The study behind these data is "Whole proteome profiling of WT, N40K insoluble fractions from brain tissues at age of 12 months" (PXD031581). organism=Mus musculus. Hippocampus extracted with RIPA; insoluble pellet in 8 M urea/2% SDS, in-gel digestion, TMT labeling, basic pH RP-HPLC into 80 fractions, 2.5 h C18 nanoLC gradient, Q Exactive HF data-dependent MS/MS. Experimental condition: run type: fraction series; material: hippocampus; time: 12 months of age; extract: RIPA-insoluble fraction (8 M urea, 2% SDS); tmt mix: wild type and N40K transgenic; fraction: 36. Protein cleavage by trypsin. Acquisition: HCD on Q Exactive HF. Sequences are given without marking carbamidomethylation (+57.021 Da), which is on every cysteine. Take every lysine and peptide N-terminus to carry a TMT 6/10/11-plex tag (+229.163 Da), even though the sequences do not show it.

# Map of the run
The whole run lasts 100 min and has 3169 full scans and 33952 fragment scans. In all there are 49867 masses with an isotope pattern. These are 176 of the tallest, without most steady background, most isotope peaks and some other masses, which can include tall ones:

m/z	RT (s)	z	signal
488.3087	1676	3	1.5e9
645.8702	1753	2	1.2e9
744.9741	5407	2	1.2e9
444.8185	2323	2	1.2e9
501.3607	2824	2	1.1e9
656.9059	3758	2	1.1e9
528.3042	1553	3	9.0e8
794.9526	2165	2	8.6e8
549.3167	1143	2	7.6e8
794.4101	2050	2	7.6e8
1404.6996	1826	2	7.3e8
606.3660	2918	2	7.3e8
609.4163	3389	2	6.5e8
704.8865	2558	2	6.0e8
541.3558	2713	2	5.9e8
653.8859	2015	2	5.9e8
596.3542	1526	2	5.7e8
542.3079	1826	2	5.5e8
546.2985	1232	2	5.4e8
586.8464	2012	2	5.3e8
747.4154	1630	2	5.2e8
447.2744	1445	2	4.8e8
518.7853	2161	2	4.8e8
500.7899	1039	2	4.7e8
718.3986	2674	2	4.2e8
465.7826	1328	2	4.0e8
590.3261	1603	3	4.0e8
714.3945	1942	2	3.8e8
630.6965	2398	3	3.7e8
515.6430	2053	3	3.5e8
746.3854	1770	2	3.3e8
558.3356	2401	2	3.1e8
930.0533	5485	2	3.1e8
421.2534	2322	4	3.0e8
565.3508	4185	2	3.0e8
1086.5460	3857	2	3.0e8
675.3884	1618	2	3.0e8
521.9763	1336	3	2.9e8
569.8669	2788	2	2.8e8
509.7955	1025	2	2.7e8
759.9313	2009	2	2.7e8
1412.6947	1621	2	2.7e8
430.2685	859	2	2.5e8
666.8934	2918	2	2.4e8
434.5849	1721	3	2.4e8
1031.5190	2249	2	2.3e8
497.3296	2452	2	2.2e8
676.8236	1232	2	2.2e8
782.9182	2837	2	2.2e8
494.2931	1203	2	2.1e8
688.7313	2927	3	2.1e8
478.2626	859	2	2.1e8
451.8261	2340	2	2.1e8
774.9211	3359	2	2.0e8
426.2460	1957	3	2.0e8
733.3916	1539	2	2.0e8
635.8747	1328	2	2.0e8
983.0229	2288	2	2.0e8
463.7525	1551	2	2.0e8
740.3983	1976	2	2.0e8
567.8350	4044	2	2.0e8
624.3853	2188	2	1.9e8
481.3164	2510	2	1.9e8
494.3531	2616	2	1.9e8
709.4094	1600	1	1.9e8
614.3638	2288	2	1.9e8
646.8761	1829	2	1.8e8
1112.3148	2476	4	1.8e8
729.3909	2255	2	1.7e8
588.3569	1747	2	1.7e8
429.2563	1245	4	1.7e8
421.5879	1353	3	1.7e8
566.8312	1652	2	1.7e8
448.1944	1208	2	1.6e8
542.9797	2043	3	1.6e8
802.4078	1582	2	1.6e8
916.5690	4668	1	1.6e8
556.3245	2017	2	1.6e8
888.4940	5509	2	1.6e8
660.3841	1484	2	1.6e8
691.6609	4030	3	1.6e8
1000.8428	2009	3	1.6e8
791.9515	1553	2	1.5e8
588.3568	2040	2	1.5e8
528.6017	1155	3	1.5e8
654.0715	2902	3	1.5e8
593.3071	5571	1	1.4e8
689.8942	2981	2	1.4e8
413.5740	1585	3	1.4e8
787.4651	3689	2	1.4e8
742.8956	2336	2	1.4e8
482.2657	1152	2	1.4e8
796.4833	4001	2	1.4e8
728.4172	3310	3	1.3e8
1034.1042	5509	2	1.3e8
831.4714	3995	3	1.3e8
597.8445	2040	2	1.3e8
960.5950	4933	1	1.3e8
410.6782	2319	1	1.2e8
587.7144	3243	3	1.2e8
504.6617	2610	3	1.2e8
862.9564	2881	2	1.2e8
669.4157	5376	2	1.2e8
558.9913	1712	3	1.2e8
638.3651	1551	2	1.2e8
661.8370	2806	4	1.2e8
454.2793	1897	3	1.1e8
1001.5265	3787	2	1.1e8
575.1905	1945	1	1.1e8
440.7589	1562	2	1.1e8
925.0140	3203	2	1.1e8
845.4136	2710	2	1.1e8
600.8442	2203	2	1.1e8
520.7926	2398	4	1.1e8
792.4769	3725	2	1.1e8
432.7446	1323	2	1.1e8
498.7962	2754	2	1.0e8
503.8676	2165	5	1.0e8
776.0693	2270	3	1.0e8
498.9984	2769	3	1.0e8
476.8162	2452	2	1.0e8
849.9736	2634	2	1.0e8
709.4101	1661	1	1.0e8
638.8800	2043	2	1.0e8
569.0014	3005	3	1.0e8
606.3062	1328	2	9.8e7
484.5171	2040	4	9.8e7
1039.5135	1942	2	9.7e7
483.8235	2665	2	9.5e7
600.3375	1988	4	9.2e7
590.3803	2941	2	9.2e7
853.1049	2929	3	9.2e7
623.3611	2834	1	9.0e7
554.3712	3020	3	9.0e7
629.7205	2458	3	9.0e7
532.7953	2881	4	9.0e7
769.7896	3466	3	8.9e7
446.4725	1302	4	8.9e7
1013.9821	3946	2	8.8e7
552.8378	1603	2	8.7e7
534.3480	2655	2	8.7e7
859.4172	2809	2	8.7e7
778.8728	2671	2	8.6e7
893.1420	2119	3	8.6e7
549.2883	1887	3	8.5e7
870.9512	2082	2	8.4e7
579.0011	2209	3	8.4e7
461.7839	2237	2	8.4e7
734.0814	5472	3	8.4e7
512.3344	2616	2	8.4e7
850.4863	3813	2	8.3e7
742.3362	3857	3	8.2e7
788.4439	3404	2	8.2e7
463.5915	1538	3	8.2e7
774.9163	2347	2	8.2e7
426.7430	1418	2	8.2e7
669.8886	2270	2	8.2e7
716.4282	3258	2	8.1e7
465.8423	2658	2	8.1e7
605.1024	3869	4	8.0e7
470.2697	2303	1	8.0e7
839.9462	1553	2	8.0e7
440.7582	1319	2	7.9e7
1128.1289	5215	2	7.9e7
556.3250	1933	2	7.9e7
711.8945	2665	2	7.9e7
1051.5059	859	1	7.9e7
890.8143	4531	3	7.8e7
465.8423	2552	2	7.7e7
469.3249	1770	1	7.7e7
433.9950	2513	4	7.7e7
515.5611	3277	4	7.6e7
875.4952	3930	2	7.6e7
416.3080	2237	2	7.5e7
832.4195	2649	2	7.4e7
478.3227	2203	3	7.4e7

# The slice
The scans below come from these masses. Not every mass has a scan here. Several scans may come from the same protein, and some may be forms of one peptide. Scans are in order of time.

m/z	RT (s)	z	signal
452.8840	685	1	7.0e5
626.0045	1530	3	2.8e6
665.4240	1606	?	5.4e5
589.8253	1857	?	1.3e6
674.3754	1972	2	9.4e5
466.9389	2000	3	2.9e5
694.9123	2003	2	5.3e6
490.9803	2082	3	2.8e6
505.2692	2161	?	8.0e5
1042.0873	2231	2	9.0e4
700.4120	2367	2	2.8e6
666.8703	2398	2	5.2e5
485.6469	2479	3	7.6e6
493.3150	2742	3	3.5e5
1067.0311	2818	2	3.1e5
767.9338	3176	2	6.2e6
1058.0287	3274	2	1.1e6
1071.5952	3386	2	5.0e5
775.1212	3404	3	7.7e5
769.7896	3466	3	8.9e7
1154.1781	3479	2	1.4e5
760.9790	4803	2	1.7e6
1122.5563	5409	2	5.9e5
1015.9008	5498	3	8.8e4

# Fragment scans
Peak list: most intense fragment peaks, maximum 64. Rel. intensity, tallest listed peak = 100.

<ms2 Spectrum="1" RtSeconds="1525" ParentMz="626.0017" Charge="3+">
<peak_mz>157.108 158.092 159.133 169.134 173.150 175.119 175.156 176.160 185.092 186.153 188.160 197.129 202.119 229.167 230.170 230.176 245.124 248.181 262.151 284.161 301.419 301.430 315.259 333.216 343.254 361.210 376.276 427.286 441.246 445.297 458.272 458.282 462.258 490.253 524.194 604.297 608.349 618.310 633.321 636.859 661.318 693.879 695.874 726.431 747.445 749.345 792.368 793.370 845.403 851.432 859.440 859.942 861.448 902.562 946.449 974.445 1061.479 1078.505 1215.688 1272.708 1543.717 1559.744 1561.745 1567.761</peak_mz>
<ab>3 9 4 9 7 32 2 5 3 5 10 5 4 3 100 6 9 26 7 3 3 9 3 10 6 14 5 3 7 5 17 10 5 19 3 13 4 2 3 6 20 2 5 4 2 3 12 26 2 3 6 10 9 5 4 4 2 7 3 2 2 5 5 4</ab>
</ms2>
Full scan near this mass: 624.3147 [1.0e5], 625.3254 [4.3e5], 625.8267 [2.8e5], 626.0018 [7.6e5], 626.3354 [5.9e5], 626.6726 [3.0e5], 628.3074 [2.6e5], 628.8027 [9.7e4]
Best hit: MENGPSESKPVSR [90%]
From: DmX-like protein 2 (Dmxl2, Q8BPN8)
Peak annotations:
157.108	y1-H2O
158.092	y1-NH3
175.119	y1
230.170	whole tag
245.124	y2-NH3
262.151	y2
284.161	PVS internal
333.216	a1
361.210	b1
441.246	y4-NH3
458.272	y4
462.258	a2
490.253	b2
604.297	b3
608.349	y9^2
633.321	a4
636.859	y10^2
661.318	b4
693.879	y11^2
845.403	b6
902.562	y6
946.449	a7
974.445	b7
1061.479	b8
1215.688	y9
1272.708	y10

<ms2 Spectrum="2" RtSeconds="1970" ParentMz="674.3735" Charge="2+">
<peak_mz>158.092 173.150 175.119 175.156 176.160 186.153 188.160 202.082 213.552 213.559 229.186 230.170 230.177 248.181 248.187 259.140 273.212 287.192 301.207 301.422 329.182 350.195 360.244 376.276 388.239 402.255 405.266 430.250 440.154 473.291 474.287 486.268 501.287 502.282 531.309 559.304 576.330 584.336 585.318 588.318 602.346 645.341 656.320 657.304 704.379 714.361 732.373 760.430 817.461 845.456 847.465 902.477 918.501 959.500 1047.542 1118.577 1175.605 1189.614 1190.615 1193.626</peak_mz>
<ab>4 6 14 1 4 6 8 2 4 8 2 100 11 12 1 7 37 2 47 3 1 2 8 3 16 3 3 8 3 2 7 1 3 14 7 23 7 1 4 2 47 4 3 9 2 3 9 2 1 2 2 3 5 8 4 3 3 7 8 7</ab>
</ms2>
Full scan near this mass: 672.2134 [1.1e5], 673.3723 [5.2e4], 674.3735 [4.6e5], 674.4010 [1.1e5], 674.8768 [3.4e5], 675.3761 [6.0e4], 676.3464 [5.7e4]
Best hit: AEASGSLGGLTR [99%]
From: Threonine--tRNA ligase, mitochondrial (Tars2, Q3UQ84)
Peak annotations:
158.092	y1-NH3
175.119	y1
230.170	whole tag
259.140	y2-NH3
273.212	a1
301.207	b1
329.182	GGLT internal
402.255	a2
430.250	b2
473.291	a3
486.268	y5-NH3
501.287	b3
588.318	b4
645.341	b5
704.379	a6
714.361	b6-H2O
732.373	b6
760.430	y8
817.461	a7
845.456	b7
847.465	y9
902.477	b8
918.501	y10
959.500	b9
1047.542	y11

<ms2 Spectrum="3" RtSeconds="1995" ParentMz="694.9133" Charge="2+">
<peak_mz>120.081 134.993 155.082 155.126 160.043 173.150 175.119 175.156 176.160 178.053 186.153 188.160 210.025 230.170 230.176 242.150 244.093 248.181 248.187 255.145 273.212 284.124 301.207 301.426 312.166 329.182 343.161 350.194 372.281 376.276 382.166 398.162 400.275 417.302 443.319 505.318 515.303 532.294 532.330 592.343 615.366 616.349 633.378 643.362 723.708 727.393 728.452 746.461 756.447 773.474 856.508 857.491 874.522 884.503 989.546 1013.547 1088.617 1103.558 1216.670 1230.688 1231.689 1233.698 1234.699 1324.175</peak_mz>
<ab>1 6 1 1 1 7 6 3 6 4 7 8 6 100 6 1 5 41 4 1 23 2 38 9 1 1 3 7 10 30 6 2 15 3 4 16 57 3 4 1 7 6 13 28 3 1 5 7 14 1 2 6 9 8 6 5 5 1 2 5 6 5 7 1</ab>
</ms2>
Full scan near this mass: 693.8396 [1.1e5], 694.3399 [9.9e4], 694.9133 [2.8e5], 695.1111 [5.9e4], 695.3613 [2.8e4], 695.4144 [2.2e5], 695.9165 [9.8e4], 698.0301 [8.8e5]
Best hit: AVDQLQEK [99%]
From: Pleckstrin homology-like domain family B member 1 (Phldb1, Q6PDH0)
Peak annotations:
230.170	whole tag
242.150	QL internal
244.093	DQ internal
273.212	a1
301.207	b1
343.161	VDQ internal
372.281	a2
376.276	y1
400.275	b2
505.318	y2
515.303	b3
615.366	y3-H2O
616.349	y3-NH3
633.378	y3
643.362	b4
728.452	y4-H2O
746.461	y4
756.447	b5
856.508	y5-H2O
857.491	y5-NH3
874.522	y5
884.503	b6
989.546	y6
1013.547	b7
1088.617	y7

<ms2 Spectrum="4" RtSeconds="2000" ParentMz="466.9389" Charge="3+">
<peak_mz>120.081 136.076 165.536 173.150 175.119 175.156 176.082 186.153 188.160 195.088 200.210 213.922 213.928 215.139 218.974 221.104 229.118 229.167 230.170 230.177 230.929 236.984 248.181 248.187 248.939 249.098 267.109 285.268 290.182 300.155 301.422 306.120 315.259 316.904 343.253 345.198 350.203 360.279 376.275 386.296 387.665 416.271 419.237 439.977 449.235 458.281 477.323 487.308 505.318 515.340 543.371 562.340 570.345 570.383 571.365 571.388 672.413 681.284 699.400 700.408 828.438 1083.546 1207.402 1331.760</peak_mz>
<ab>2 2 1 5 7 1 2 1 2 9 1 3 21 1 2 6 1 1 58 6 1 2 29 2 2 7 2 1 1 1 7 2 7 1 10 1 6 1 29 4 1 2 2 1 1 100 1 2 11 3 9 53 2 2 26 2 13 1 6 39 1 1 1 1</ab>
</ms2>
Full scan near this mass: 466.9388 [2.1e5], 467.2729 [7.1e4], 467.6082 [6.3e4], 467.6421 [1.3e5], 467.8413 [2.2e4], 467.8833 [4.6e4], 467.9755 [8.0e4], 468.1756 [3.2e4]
Best hit: LDIEHGEK [99%]
From: WD repeat-containing protein 53 (Wdr53, Q9DB94)
Peak annotations:
195.088	HG internal
229.118	DI internal
230.170	whole tag
249.098	EH-H2O internal
267.109	EH internal
315.259	a1
343.253	b1
350.203	y4^2
376.275	y1
419.237	b5^2
458.281	b2
487.308	y2-H2O
505.318	y2
543.371	a3
562.340	y3
571.365	b3
672.413	a4
699.400	y4
700.408	b4
828.438	y5

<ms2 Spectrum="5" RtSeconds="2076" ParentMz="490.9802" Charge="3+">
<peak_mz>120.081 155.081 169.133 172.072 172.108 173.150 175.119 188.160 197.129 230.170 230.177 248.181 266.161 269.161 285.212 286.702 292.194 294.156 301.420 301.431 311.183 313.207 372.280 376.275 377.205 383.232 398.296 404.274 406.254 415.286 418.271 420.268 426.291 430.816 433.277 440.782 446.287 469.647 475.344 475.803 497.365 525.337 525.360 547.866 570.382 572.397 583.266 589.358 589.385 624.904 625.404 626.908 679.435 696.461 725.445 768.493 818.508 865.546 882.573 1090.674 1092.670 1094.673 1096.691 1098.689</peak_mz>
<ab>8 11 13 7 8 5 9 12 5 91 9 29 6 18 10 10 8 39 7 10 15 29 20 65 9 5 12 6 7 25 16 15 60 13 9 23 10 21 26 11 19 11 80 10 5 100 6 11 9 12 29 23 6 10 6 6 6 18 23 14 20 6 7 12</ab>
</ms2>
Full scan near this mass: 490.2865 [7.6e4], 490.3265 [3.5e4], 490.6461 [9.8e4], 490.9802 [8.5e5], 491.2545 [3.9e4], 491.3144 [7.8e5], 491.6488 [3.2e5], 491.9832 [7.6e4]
Best hit: M(ox)LVPGRPVK [98%]
From: DmX-like protein 2 (Dmxl2, Q8BPN8)
Peak annotations:
230.170	whole tag
286.702	y3^2
311.183	PGR internal
376.275	y1
377.205	b1
426.291	b2-CH4SO
433.277	y6-NH3^2
469.647	prec-CH4SO^3
475.344	y2
525.360	b3-CH4SO
547.866	y8^2
572.397	y3
589.358	b3
679.435	b5-CH4SO
768.493	y5-NH3
865.546	y6-NH3
882.573	y6

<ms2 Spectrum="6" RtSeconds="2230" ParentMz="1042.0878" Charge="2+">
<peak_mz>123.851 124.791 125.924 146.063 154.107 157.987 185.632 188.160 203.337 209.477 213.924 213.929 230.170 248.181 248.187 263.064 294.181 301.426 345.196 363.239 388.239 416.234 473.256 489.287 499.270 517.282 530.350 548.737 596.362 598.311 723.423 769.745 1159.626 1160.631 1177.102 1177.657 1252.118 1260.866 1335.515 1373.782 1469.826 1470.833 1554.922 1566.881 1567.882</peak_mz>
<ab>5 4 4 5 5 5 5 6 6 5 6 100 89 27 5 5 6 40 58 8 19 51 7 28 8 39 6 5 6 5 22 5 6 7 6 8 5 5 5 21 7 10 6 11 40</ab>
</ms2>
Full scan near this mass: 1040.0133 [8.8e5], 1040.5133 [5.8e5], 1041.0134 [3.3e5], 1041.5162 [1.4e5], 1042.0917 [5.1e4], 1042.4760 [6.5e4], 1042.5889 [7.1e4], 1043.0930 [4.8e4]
Best hit: DATPPPVPAERPSYK [90%]
From: DmX-like protein 2 (Dmxl2, Q8BPN8)
Peak annotations:
230.170	whole tag
294.181	PPV internal
345.196	b1
388.239	a2
416.234	b2
489.287	a3
499.270	b3-H2O
517.282	b3
723.423	y4
1159.626	y8-NH3
1160.631	y8-NH3 iso1
1469.826	y11
1470.833	y11 iso1
1566.881	y12

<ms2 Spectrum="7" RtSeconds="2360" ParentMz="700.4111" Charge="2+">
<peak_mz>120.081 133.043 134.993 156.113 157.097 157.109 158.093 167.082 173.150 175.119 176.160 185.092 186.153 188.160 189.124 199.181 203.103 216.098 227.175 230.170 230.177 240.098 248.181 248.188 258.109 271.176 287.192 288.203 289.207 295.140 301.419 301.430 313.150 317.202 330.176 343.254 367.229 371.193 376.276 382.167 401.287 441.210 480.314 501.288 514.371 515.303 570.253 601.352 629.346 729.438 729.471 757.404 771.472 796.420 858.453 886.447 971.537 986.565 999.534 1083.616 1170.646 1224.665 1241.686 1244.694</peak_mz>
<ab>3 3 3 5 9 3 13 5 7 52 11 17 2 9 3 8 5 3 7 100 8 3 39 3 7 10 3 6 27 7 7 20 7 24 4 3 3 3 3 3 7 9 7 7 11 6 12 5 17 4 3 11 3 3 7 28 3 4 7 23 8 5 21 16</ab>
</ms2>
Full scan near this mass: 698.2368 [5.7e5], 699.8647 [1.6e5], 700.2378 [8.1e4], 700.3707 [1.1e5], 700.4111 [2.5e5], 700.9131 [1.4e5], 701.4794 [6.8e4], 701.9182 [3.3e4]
Best hit: SPSQQEILLR [99%]
From: Diacylglycerol lipase-alpha (Dagla, Q6WQJ1)
Peak annotations:
157.109	y1-H2O
158.093	y1-NH3
175.119	y1
230.170	whole tag
271.176	y2-NH3
288.203	y2
289.207	a1
295.140	PSQ-H2O internal
313.150	PSQ internal
317.202	b1
371.193	QEI internal
401.287	y3
441.210	PSQQ internal
501.288	b3
514.371	y4
570.253	PSQQE internal
601.352	a4
629.346	b4
757.404	b5
771.472	y6
858.453	a6
886.447	b6
971.537	a7
986.565	y8
999.534	b7
1083.616	y9

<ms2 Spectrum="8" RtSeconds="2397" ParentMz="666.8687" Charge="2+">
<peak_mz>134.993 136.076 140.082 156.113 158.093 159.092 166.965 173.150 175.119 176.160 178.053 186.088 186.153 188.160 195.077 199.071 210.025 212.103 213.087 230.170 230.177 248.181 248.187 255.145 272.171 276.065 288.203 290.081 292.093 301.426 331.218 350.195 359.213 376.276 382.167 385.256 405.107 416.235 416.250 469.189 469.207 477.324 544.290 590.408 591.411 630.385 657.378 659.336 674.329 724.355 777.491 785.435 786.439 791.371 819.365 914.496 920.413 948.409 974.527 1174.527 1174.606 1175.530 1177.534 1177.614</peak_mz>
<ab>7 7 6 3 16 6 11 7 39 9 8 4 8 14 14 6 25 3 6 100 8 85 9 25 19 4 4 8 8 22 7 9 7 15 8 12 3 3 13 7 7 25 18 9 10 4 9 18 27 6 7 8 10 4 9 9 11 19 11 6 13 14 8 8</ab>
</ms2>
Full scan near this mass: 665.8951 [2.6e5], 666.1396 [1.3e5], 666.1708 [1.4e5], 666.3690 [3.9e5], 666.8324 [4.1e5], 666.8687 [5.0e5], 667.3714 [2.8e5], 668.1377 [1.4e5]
Best hit: EGQIPM(ox)TRR [75%]
From: Structural maintenance of chromosomes protein 5 (Smc5, Q8CG46), if the peptide is right
Peak annotations:
158.093	y1-NH3
175.119	y1
230.170	whole tag
331.218	y2
359.213	b1
416.235	b2
544.290	b3
657.378	b4
659.336	y5-NH3
974.527	y8

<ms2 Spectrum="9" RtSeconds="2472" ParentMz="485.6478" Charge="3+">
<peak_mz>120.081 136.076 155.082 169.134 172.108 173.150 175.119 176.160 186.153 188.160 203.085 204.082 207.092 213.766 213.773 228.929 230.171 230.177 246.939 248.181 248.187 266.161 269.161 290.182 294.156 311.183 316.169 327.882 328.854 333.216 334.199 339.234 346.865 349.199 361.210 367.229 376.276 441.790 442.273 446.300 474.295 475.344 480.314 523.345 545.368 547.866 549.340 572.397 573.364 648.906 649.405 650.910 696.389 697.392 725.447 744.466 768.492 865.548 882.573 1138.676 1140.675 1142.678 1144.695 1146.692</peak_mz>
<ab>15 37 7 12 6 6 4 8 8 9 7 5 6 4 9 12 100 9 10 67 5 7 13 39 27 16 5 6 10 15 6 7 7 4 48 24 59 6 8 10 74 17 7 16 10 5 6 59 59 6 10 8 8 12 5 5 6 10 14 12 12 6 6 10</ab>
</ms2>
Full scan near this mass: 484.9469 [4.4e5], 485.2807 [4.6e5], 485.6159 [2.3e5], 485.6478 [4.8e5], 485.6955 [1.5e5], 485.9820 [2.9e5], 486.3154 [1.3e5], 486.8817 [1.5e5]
Relative to scan 5, this peptide measures about 16.00 Da lighter. Recurring here: that scan's y1, y2, y3, y6 and y8^2. Moved by the same mass: scan 5's b1 to 361.210, b3 to 573.364.
Best hit: MLVPGRPVK [99%]
From: DmX-like protein 2 (Dmxl2, Q8BPN8)
Peak annotations:
230.171	whole tag
311.183	PGR internal
327.882	y7^3
333.216	a1
361.210	b1
376.276	y1
441.790	y6^2
442.273	b6^2
446.300	a2
474.295	b2
475.344	y2
545.368	a3
547.866	y8^2
572.397	y3
573.364	b3
768.492	y5-NH3
865.548	y6-NH3
882.573	y6

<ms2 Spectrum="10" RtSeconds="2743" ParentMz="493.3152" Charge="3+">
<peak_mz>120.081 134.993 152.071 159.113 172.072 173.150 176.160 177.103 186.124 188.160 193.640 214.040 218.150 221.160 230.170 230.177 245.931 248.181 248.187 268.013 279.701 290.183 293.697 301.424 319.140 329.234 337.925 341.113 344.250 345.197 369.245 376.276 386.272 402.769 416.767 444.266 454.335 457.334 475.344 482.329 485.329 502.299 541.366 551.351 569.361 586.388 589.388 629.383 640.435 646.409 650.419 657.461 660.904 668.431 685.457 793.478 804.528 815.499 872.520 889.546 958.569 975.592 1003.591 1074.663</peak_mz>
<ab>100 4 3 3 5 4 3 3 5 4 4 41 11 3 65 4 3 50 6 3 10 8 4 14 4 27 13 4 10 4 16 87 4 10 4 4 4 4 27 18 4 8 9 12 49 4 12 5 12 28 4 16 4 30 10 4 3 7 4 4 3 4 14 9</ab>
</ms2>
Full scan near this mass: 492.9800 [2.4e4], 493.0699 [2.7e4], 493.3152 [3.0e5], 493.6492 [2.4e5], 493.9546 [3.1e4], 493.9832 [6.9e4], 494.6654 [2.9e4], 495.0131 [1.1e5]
Best hit: RLSVFGNVK [99%]
From: Melanoma-associated antigen E1 (Magee1, Q6PCZ4)
Peak annotations:
120.081	Imm-F
172.072	GN internal
193.640	b1^2
230.170	whole tag
293.697	b3^2
319.140	FGN internal
376.276	y1
386.272	b1
416.767	b5^2
457.334	y2-H2O
475.344	y2
482.329	b2-NH3
502.299	b7^2
569.361	b3-NH3
586.388	b3
589.388	y3
629.383	y4-NH3
646.409	y4
657.461	a4
668.431	b4-NH3
685.457	b4
793.478	y5
815.499	b5-NH3
872.520	b6-NH3
889.546	b6
975.592	a7
1003.591	b7

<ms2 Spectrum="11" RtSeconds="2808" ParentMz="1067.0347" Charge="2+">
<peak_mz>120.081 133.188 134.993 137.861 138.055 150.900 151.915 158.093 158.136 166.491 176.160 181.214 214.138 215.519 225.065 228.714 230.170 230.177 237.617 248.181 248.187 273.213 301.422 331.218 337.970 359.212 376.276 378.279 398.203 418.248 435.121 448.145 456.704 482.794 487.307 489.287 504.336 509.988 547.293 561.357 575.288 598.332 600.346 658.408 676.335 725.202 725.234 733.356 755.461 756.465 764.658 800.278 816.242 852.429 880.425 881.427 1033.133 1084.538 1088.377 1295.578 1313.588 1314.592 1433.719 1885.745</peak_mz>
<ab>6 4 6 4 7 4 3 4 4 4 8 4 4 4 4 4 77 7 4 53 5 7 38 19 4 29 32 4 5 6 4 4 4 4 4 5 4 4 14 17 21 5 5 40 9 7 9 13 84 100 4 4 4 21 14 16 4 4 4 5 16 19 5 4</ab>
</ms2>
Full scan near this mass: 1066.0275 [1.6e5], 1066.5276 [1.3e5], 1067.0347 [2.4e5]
Best hit: ESETGFM(ox)FSDPPGQK at M+2 [99%]
From: SLIT and NTRK-like protein 4 (Slitrk4, Q810B8)
Peak annotations:
120.081	Imm-F
230.170	whole tag
331.218	a1
359.212	b1
376.276	y1
418.248	a2
487.307	y2-NH3
504.336	y2
547.293	a3
561.357	y3
575.288	b3
658.408	y4
676.335	b4
733.356	b5
755.461	y5
756.465	y5 iso1
852.429	a6
880.425	b6
881.427	b6 iso1

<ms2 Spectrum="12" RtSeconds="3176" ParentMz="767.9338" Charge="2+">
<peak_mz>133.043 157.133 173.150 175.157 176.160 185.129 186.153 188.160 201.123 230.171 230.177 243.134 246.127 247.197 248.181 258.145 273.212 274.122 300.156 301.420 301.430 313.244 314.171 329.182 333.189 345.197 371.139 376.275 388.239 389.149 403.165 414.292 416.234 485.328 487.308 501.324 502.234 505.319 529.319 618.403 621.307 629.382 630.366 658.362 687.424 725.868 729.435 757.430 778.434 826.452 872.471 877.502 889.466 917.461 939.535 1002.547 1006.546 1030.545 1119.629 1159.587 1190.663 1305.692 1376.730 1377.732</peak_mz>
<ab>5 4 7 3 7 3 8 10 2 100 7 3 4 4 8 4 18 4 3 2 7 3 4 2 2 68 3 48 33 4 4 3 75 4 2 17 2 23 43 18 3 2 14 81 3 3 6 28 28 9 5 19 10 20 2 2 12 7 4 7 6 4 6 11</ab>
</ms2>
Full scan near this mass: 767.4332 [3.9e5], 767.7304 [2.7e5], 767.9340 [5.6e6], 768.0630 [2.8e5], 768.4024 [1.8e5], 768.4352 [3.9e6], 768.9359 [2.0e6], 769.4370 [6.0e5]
Best hit: DAIEVCLEK [99%]
From: DmX-like protein 2 (Dmxl2, Q8BPN8) (or a close relative)
Peak annotations:
133.043	Imm-C(cam)
157.133	AI-CO internal
185.129	AI internal
230.171	whole tag
243.134	IE internal
246.127	CL-CO internal
274.122	CL internal
314.171	AIE internal
345.197	b1
371.139	EVC-H2O internal
376.275	y1
388.239	a2
389.149	EVC internal
403.165	CLE internal
416.234	b2
487.308	y2-H2O
501.324	a3
502.234	IEVC internal
505.319	y2
529.319	b3
618.403	y3
630.366	a4
658.362	b4
729.435	a5
757.430	b5
778.434	y4
877.502	y5
889.466	a6
917.461	b6
1002.547	a7
1006.546	y6
1030.545	b7
1119.629	y7
1159.587	b8
1190.663	y8

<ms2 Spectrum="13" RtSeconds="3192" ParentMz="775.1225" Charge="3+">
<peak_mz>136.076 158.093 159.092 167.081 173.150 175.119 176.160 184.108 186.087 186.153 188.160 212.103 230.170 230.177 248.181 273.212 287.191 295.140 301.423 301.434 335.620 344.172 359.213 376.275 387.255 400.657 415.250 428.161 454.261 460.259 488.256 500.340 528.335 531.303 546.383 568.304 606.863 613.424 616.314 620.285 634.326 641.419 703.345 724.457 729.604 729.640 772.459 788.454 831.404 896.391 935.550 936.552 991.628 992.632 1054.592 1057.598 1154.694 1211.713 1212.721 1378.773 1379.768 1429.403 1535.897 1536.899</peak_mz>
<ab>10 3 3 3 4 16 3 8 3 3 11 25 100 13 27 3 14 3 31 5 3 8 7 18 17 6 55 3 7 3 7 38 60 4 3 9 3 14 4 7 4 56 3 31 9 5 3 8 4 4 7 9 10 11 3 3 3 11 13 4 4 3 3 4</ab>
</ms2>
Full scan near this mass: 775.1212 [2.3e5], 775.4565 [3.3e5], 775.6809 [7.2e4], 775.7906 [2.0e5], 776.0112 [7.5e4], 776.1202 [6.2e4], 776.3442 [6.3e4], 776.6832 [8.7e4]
Best hit: GQILM(ox)PNIGYGSNKK [99%]
From: Large ribosomal subunit protein eL32 (Rpl32, P62911)
Peak annotations:
136.076	Imm-Y
230.170	whole tag
287.191	b1
376.275	y1
387.255	a2
415.250	b2
500.340	a3
528.335	b3
613.424	a4
641.419	b4
724.457	b5-CH4SO
788.454	b5
935.550	b7-CH4SO
991.628	y5
992.632	y5 iso1
1154.694	y6
1211.713	y7
1212.721	y7 iso1
1535.897	y10
1536.899	y10 iso1

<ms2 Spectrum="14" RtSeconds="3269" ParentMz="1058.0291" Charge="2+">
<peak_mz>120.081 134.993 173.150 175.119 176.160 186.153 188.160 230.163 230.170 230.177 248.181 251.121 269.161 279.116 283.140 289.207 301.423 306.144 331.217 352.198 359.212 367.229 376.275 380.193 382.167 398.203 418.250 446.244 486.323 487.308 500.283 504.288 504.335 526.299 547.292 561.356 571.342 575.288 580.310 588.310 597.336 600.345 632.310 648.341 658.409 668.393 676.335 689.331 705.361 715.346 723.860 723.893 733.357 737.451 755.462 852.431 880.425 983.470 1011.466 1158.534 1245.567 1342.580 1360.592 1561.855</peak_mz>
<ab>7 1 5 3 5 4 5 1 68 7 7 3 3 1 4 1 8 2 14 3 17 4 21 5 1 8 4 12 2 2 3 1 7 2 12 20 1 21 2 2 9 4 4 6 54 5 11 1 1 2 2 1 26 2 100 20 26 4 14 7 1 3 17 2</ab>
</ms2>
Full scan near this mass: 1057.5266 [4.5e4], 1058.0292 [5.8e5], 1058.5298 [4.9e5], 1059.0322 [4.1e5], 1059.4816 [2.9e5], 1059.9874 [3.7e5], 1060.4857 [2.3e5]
Best hit: ESETGFMFSDPPGQK [99%]
From: SLIT and NTRK-like protein 4 (Slitrk4, Q810B8)
Peak annotations:
120.081	Imm-F
230.170	whole tag
251.121	FM-CO internal
279.116	FM internal
283.140	PGQ internal
306.144	TGF internal
331.217	a1
359.212	b1
376.275	y1
380.193	PPGQ internal
418.250	a2
446.244	b2
486.323	y2-H2O
487.308	y2-NH3
504.335	y2
547.292	a3
561.356	y3
575.288	b3
648.341	a4
658.409	y4
676.335	b4
705.361	a5
715.346	b5-H2O
733.357	b5
755.462	y5
852.431	a6
880.425	b6
983.470	a7
1011.466	b7
1158.534	b8
1245.567	b9
1342.580	b10-H2O
1360.592	b10

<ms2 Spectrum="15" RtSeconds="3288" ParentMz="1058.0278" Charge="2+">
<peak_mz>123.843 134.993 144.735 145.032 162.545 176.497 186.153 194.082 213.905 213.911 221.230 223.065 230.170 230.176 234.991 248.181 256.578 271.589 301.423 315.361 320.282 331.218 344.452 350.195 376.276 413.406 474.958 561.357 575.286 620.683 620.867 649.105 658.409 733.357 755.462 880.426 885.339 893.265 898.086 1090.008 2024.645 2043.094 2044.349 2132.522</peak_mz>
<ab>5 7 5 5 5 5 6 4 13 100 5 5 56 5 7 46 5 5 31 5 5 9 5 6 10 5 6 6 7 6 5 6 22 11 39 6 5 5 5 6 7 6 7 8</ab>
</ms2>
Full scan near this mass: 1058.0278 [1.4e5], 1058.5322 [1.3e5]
Same precursor as scan 14 and at about the same time. The peaks in common include scan 14's b3, b5, b6, y1, y3, y4 and y5.
Best hit: ESETGFMFSDPPGQK [99%]
From: SLIT and NTRK-like protein 4 (Slitrk4, Q810B8)
Peak annotations:
230.170	whole tag
331.218	a1
376.276	y1
561.357	y3
575.286	b3
658.409	y4
733.357	b5
755.462	y5
880.426	b6

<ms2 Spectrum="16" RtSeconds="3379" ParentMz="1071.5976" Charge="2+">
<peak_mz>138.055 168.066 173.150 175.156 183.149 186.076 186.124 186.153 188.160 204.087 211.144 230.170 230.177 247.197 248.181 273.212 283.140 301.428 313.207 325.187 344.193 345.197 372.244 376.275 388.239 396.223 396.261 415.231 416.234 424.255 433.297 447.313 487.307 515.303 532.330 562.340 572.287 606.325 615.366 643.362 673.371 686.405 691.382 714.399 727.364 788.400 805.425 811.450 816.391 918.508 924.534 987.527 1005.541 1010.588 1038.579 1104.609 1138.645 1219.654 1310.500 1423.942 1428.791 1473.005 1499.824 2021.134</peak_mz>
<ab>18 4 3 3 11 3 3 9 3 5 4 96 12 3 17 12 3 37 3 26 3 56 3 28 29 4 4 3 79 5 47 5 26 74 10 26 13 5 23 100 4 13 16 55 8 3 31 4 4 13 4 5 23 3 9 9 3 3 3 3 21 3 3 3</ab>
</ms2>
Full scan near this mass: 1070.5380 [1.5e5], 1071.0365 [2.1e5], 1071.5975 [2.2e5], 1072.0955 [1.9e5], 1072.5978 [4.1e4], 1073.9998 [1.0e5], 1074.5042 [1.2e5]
Best hit: DAVQAPLNVSLNEEGK [99%]
From: Nucleoprotein TPR (Tpr, F6ZDS4)
Peak annotations:
183.149	PL-CO internal
211.144	PL internal
230.170	whole tag
325.187	PLN internal
345.197	b1
376.275	y1
388.239	a2
396.223	VQAP internal
416.234	b2
424.255	PLNV internal
433.297	y2
487.307	a3
515.303	b3
562.340	y3
615.366	a4
643.362	b4
673.371	y4-H2O
686.405	a5
691.382	y4
714.399	b5
788.400	y5-NH3
805.425	y5
811.450	b6
918.508	y6
924.534	b7
987.527	y7-H2O
1005.541	y7
1010.588	a8
1038.579	b8
1104.609	y8
1428.791	y11
1499.824	y12

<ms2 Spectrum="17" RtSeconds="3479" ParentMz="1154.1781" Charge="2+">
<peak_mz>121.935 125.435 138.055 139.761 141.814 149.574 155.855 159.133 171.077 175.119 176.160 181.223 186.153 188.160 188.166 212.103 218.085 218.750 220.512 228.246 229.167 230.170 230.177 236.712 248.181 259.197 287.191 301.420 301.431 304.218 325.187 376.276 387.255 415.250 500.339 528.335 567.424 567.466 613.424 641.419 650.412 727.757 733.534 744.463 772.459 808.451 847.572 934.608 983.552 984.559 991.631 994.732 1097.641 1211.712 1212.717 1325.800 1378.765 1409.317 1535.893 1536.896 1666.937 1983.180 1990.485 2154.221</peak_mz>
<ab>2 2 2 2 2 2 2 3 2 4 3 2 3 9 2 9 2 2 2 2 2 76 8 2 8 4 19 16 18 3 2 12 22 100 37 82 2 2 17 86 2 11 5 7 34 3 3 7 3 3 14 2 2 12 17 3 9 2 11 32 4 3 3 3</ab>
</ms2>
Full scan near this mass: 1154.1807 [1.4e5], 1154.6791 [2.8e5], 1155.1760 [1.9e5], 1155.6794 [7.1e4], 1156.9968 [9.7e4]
Compared with scan 13, this peptide measures about 16.00 Da lighter. Shared peaks include that scan's b1, b2, b3, b4, y1, y5, y7 and y10. Moved by the same mass: that scan's b5 to 772.459.
Best hit: GQILMPNIGYGSNKK [99%]
From: Large ribosomal subunit protein eL32 (Rpl32, P62911)
Peak annotations:
212.103	PN internal
230.170	whole tag
259.197	a1
287.191	b1
325.187	PNI internal
376.276	y1
387.255	a2
415.250	b2
500.339	a3
528.335	b3
613.424	a4
641.419	b4
733.534	y2
744.463	a5
772.459	b5
847.572	y3
934.608	y4
983.552	b7
984.559	b7 iso1
991.631	y5
1211.712	y7
1212.717	y7 iso1
1535.893	y10
1666.937	y11

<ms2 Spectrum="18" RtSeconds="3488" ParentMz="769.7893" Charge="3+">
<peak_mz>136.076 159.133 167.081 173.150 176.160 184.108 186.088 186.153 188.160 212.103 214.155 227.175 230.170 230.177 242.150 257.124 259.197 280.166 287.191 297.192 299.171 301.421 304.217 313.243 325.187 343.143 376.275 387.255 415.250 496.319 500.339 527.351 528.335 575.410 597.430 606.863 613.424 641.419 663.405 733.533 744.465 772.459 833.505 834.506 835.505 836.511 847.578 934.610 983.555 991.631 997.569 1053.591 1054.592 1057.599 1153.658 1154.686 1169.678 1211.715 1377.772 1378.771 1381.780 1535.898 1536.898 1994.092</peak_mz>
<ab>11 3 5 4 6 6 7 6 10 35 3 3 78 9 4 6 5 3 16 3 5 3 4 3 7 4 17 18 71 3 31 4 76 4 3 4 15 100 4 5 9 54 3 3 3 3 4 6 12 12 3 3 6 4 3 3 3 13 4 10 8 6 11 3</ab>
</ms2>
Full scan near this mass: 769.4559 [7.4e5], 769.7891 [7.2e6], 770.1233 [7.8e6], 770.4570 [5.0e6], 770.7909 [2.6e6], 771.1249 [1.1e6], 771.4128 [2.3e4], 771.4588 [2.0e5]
Same neutral mass as scan 17, in a different charge state and at about the same time. Recurring here: that scan's b7, y1, y2, y3, y4, y5, y7 and y10.
Best hit: GQILMPNIGYGSNKK [99%]
From: Large ribosomal subunit protein eL32 (Rpl32, P62911)
Peak annotations:
136.076	Imm-Y
184.108	PN-CO internal
212.103	PN internal
214.155	QI-CO internal
227.175	IL internal
230.170	whole tag
242.150	QI internal
259.197	a1
287.191	b1
325.187	PNI internal
343.143	MPN internal
376.275	y1
387.255	a2
415.250	b2
496.319	y5^2
500.339	a3
528.335	b3
613.424	a4
641.419	b4
733.533	y2
744.465	a5
772.459	b5
847.578	y3
934.610	y4
983.555	b7
991.631	y5
1153.658	b9
1154.686	y6
1211.715	y7
1535.898	y10
1536.898	y10 iso1

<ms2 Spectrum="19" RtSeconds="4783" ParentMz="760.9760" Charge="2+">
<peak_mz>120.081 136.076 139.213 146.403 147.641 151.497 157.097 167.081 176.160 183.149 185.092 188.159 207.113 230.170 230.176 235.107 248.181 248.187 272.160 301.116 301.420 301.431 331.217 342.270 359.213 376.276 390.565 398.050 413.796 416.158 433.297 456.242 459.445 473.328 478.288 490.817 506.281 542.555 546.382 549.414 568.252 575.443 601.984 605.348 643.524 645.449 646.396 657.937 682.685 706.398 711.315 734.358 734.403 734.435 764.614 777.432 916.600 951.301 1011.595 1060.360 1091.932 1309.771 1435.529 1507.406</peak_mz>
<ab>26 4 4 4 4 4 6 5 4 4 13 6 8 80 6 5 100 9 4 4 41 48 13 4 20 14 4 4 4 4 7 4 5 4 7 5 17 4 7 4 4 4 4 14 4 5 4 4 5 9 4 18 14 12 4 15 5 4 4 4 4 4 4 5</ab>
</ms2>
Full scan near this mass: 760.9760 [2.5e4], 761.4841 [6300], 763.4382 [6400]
Best hit: EFVTAVVLGK [99%]
From: Diacylglycerol lipase-alpha (Dagla, Q6WQJ1)
Peak annotations:
120.081	Imm-F
230.170	whole tag
272.160	VTA internal
331.217	a1
359.213	b1
376.276	y1
433.297	y2
478.288	a2
506.281	b2
546.382	y3
605.348	b3
645.449	y4
706.398	b4
777.432	b5
916.600	y7

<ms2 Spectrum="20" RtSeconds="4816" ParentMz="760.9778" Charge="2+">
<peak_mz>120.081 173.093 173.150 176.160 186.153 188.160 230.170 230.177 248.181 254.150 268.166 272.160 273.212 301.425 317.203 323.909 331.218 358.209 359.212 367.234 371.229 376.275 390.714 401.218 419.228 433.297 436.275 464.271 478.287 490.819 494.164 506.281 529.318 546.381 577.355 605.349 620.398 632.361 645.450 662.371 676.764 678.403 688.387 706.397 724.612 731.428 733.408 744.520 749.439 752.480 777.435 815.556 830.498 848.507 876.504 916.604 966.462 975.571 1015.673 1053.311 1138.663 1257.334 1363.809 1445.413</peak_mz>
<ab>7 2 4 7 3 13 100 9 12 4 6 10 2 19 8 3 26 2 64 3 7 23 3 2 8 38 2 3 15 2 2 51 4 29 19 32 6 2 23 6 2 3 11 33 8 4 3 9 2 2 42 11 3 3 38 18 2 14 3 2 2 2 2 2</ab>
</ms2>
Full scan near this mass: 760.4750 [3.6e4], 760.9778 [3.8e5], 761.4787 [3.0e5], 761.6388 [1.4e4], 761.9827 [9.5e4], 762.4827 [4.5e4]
Same precursor as scan 19. Recurring here: scan 19's b3, b4, b5, y1, y2, y3, y4 and y7.
Best hit: EFVTAVVLGK [99%]
From: Diacylglycerol lipase-alpha (Dagla, Q6WQJ1)
Peak annotations:
120.081	Imm-F
173.093	TA internal
230.170	whole tag
254.150	VTA-H2O internal
272.160	VTA internal
331.218	a1
359.212	b1
371.229	VTAV internal
376.275	y1
419.228	FVTA internal
433.297	y2
478.287	a2
506.281	b2
546.381	y3
577.355	a3
605.349	b3
645.450	y4
678.403	a4
688.387	b4-H2O
706.397	b4
744.520	y5
749.439	a5
777.435	b5
815.556	y6
848.507	a6
876.504	b6
916.604	y7
975.571	b7
1015.673	y8

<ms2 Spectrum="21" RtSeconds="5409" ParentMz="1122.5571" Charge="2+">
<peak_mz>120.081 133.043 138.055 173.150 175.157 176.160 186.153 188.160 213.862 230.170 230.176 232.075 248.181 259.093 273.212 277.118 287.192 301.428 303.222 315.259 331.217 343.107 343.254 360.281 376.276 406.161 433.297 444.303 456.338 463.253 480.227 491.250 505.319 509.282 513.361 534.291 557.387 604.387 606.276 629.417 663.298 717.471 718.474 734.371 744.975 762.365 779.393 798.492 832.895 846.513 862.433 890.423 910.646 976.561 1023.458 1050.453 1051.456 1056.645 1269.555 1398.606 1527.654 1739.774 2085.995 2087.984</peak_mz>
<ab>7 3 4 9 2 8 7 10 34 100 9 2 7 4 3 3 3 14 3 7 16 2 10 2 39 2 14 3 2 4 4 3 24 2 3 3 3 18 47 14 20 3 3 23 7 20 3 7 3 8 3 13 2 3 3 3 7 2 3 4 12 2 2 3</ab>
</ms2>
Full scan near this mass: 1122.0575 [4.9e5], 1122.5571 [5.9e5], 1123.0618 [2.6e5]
Best hit: not identified

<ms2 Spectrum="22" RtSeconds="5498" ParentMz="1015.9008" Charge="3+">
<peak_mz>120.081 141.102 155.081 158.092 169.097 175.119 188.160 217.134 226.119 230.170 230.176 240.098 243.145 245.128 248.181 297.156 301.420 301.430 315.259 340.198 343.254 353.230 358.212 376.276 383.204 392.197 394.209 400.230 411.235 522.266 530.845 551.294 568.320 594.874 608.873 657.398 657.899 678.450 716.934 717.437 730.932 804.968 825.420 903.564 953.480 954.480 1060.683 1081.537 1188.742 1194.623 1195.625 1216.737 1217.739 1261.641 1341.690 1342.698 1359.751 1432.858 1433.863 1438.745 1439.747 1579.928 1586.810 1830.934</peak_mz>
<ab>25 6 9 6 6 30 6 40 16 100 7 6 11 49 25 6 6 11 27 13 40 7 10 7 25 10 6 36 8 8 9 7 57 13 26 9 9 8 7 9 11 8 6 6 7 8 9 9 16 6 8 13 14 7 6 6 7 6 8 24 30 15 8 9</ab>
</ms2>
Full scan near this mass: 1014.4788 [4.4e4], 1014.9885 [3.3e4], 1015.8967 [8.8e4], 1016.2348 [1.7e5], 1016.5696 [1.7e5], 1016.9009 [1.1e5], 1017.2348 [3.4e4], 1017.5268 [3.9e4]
Best hit: LPVRPAGPAQPFFPFLQQQEPAPGAR [90%]
From: Genetic suppressor element 1, coiled-coil protein (Gse1, M0QWG1)
Peak annotations:
120.081	Imm-F
158.092	y1-NH3
175.119	y1
226.119	PAG internal
230.170	whole tag
297.156	PAQ internal
315.259	a1
343.254	b1
353.230	PVR internal
358.212	PFL internal
383.204	y4-NH3
392.197	PFF internal
394.209	PAQP internal
400.230	y4
522.266	PAGPAQ internal
551.294	y6-NH3
568.320	y6
608.873	b10^2
657.398	b11^2
657.899	b11^2 iso1
678.450	b4-NH3
730.932	b12^2
825.420	y8
903.564	b7-NH3
953.480	y9
954.480	y9 iso1
1081.537	y10
1188.742	a10
1194.623	y11
1195.625	y11 iso1
1216.737	b10
1217.739	b10 iso1
1341.690	y12
1342.698	y12 iso1
1438.745	y13
1439.747	y13 iso1

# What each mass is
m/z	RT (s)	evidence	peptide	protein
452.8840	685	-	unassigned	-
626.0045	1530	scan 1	MENGPSESKPVSR	Dmxl2
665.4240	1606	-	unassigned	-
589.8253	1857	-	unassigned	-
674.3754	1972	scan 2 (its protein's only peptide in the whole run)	AEASGSLGGLTR	Tars2 (rests on one peptide)
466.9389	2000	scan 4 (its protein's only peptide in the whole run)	LDIEHGEK	Wdr53 (rests on one peptide)
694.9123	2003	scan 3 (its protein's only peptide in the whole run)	AVDQLQEK	Phldb1 (rests on one peptide)
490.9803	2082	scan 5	M(ox)LVPGRPVK	Dmxl2
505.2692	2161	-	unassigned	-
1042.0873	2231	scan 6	DATPPPVPAERPSYK	Dmxl2
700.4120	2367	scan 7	SPSQQEILLR	Dagla
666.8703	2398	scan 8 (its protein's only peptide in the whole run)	EGQIPM(ox)TRR (uncertain)	Smc5, if the peptide is right (rests on one peptide)
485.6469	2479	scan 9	MLVPGRPVK	Dmxl2
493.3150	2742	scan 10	RLSVFGNVK	Magee1
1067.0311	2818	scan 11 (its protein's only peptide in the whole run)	ESETGFM(ox)FSDPPGQK at M+2	Slitrk4 (rests on one peptide)
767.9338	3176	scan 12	DAIEVCLEK	Dmxl2 (or a close relative)
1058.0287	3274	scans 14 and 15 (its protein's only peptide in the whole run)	ESETGFMFSDPPGQK	Slitrk4 (rests on one peptide)
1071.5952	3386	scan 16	DAVQAPLNVSLNEEGK	Tpr
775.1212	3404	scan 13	GQILM(ox)PNIGYGSNKK	Rpl32
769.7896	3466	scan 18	GQILMPNIGYGSNKK	Rpl32
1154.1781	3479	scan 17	GQILMPNIGYGSNKK	Rpl32
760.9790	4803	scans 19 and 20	EFVTAVVLGK	Dagla
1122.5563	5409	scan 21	unassigned	-
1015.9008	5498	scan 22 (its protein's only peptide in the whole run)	LPVRPAGPAQPFFPFLQQQEPAPGAR	Gse1 (rests on one peptide)

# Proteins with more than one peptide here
- Scans 1, 5, 6, 9 and 12: 4 peptides of DmX-like protein 2 (Dmxl2, Q8BPN8). These scans cover residues 1735-1743, 1930-1942 and 2418-2441 of its 3032 residues. 1 of the peptides could also come from a close relative.
- Scans 7, 19 and 20: 2 peptides of Diacylglycerol lipase-alpha (Dagla, Q6WQJ1). These scans cover residues 514-523 and 954-963 of its 1044 residues.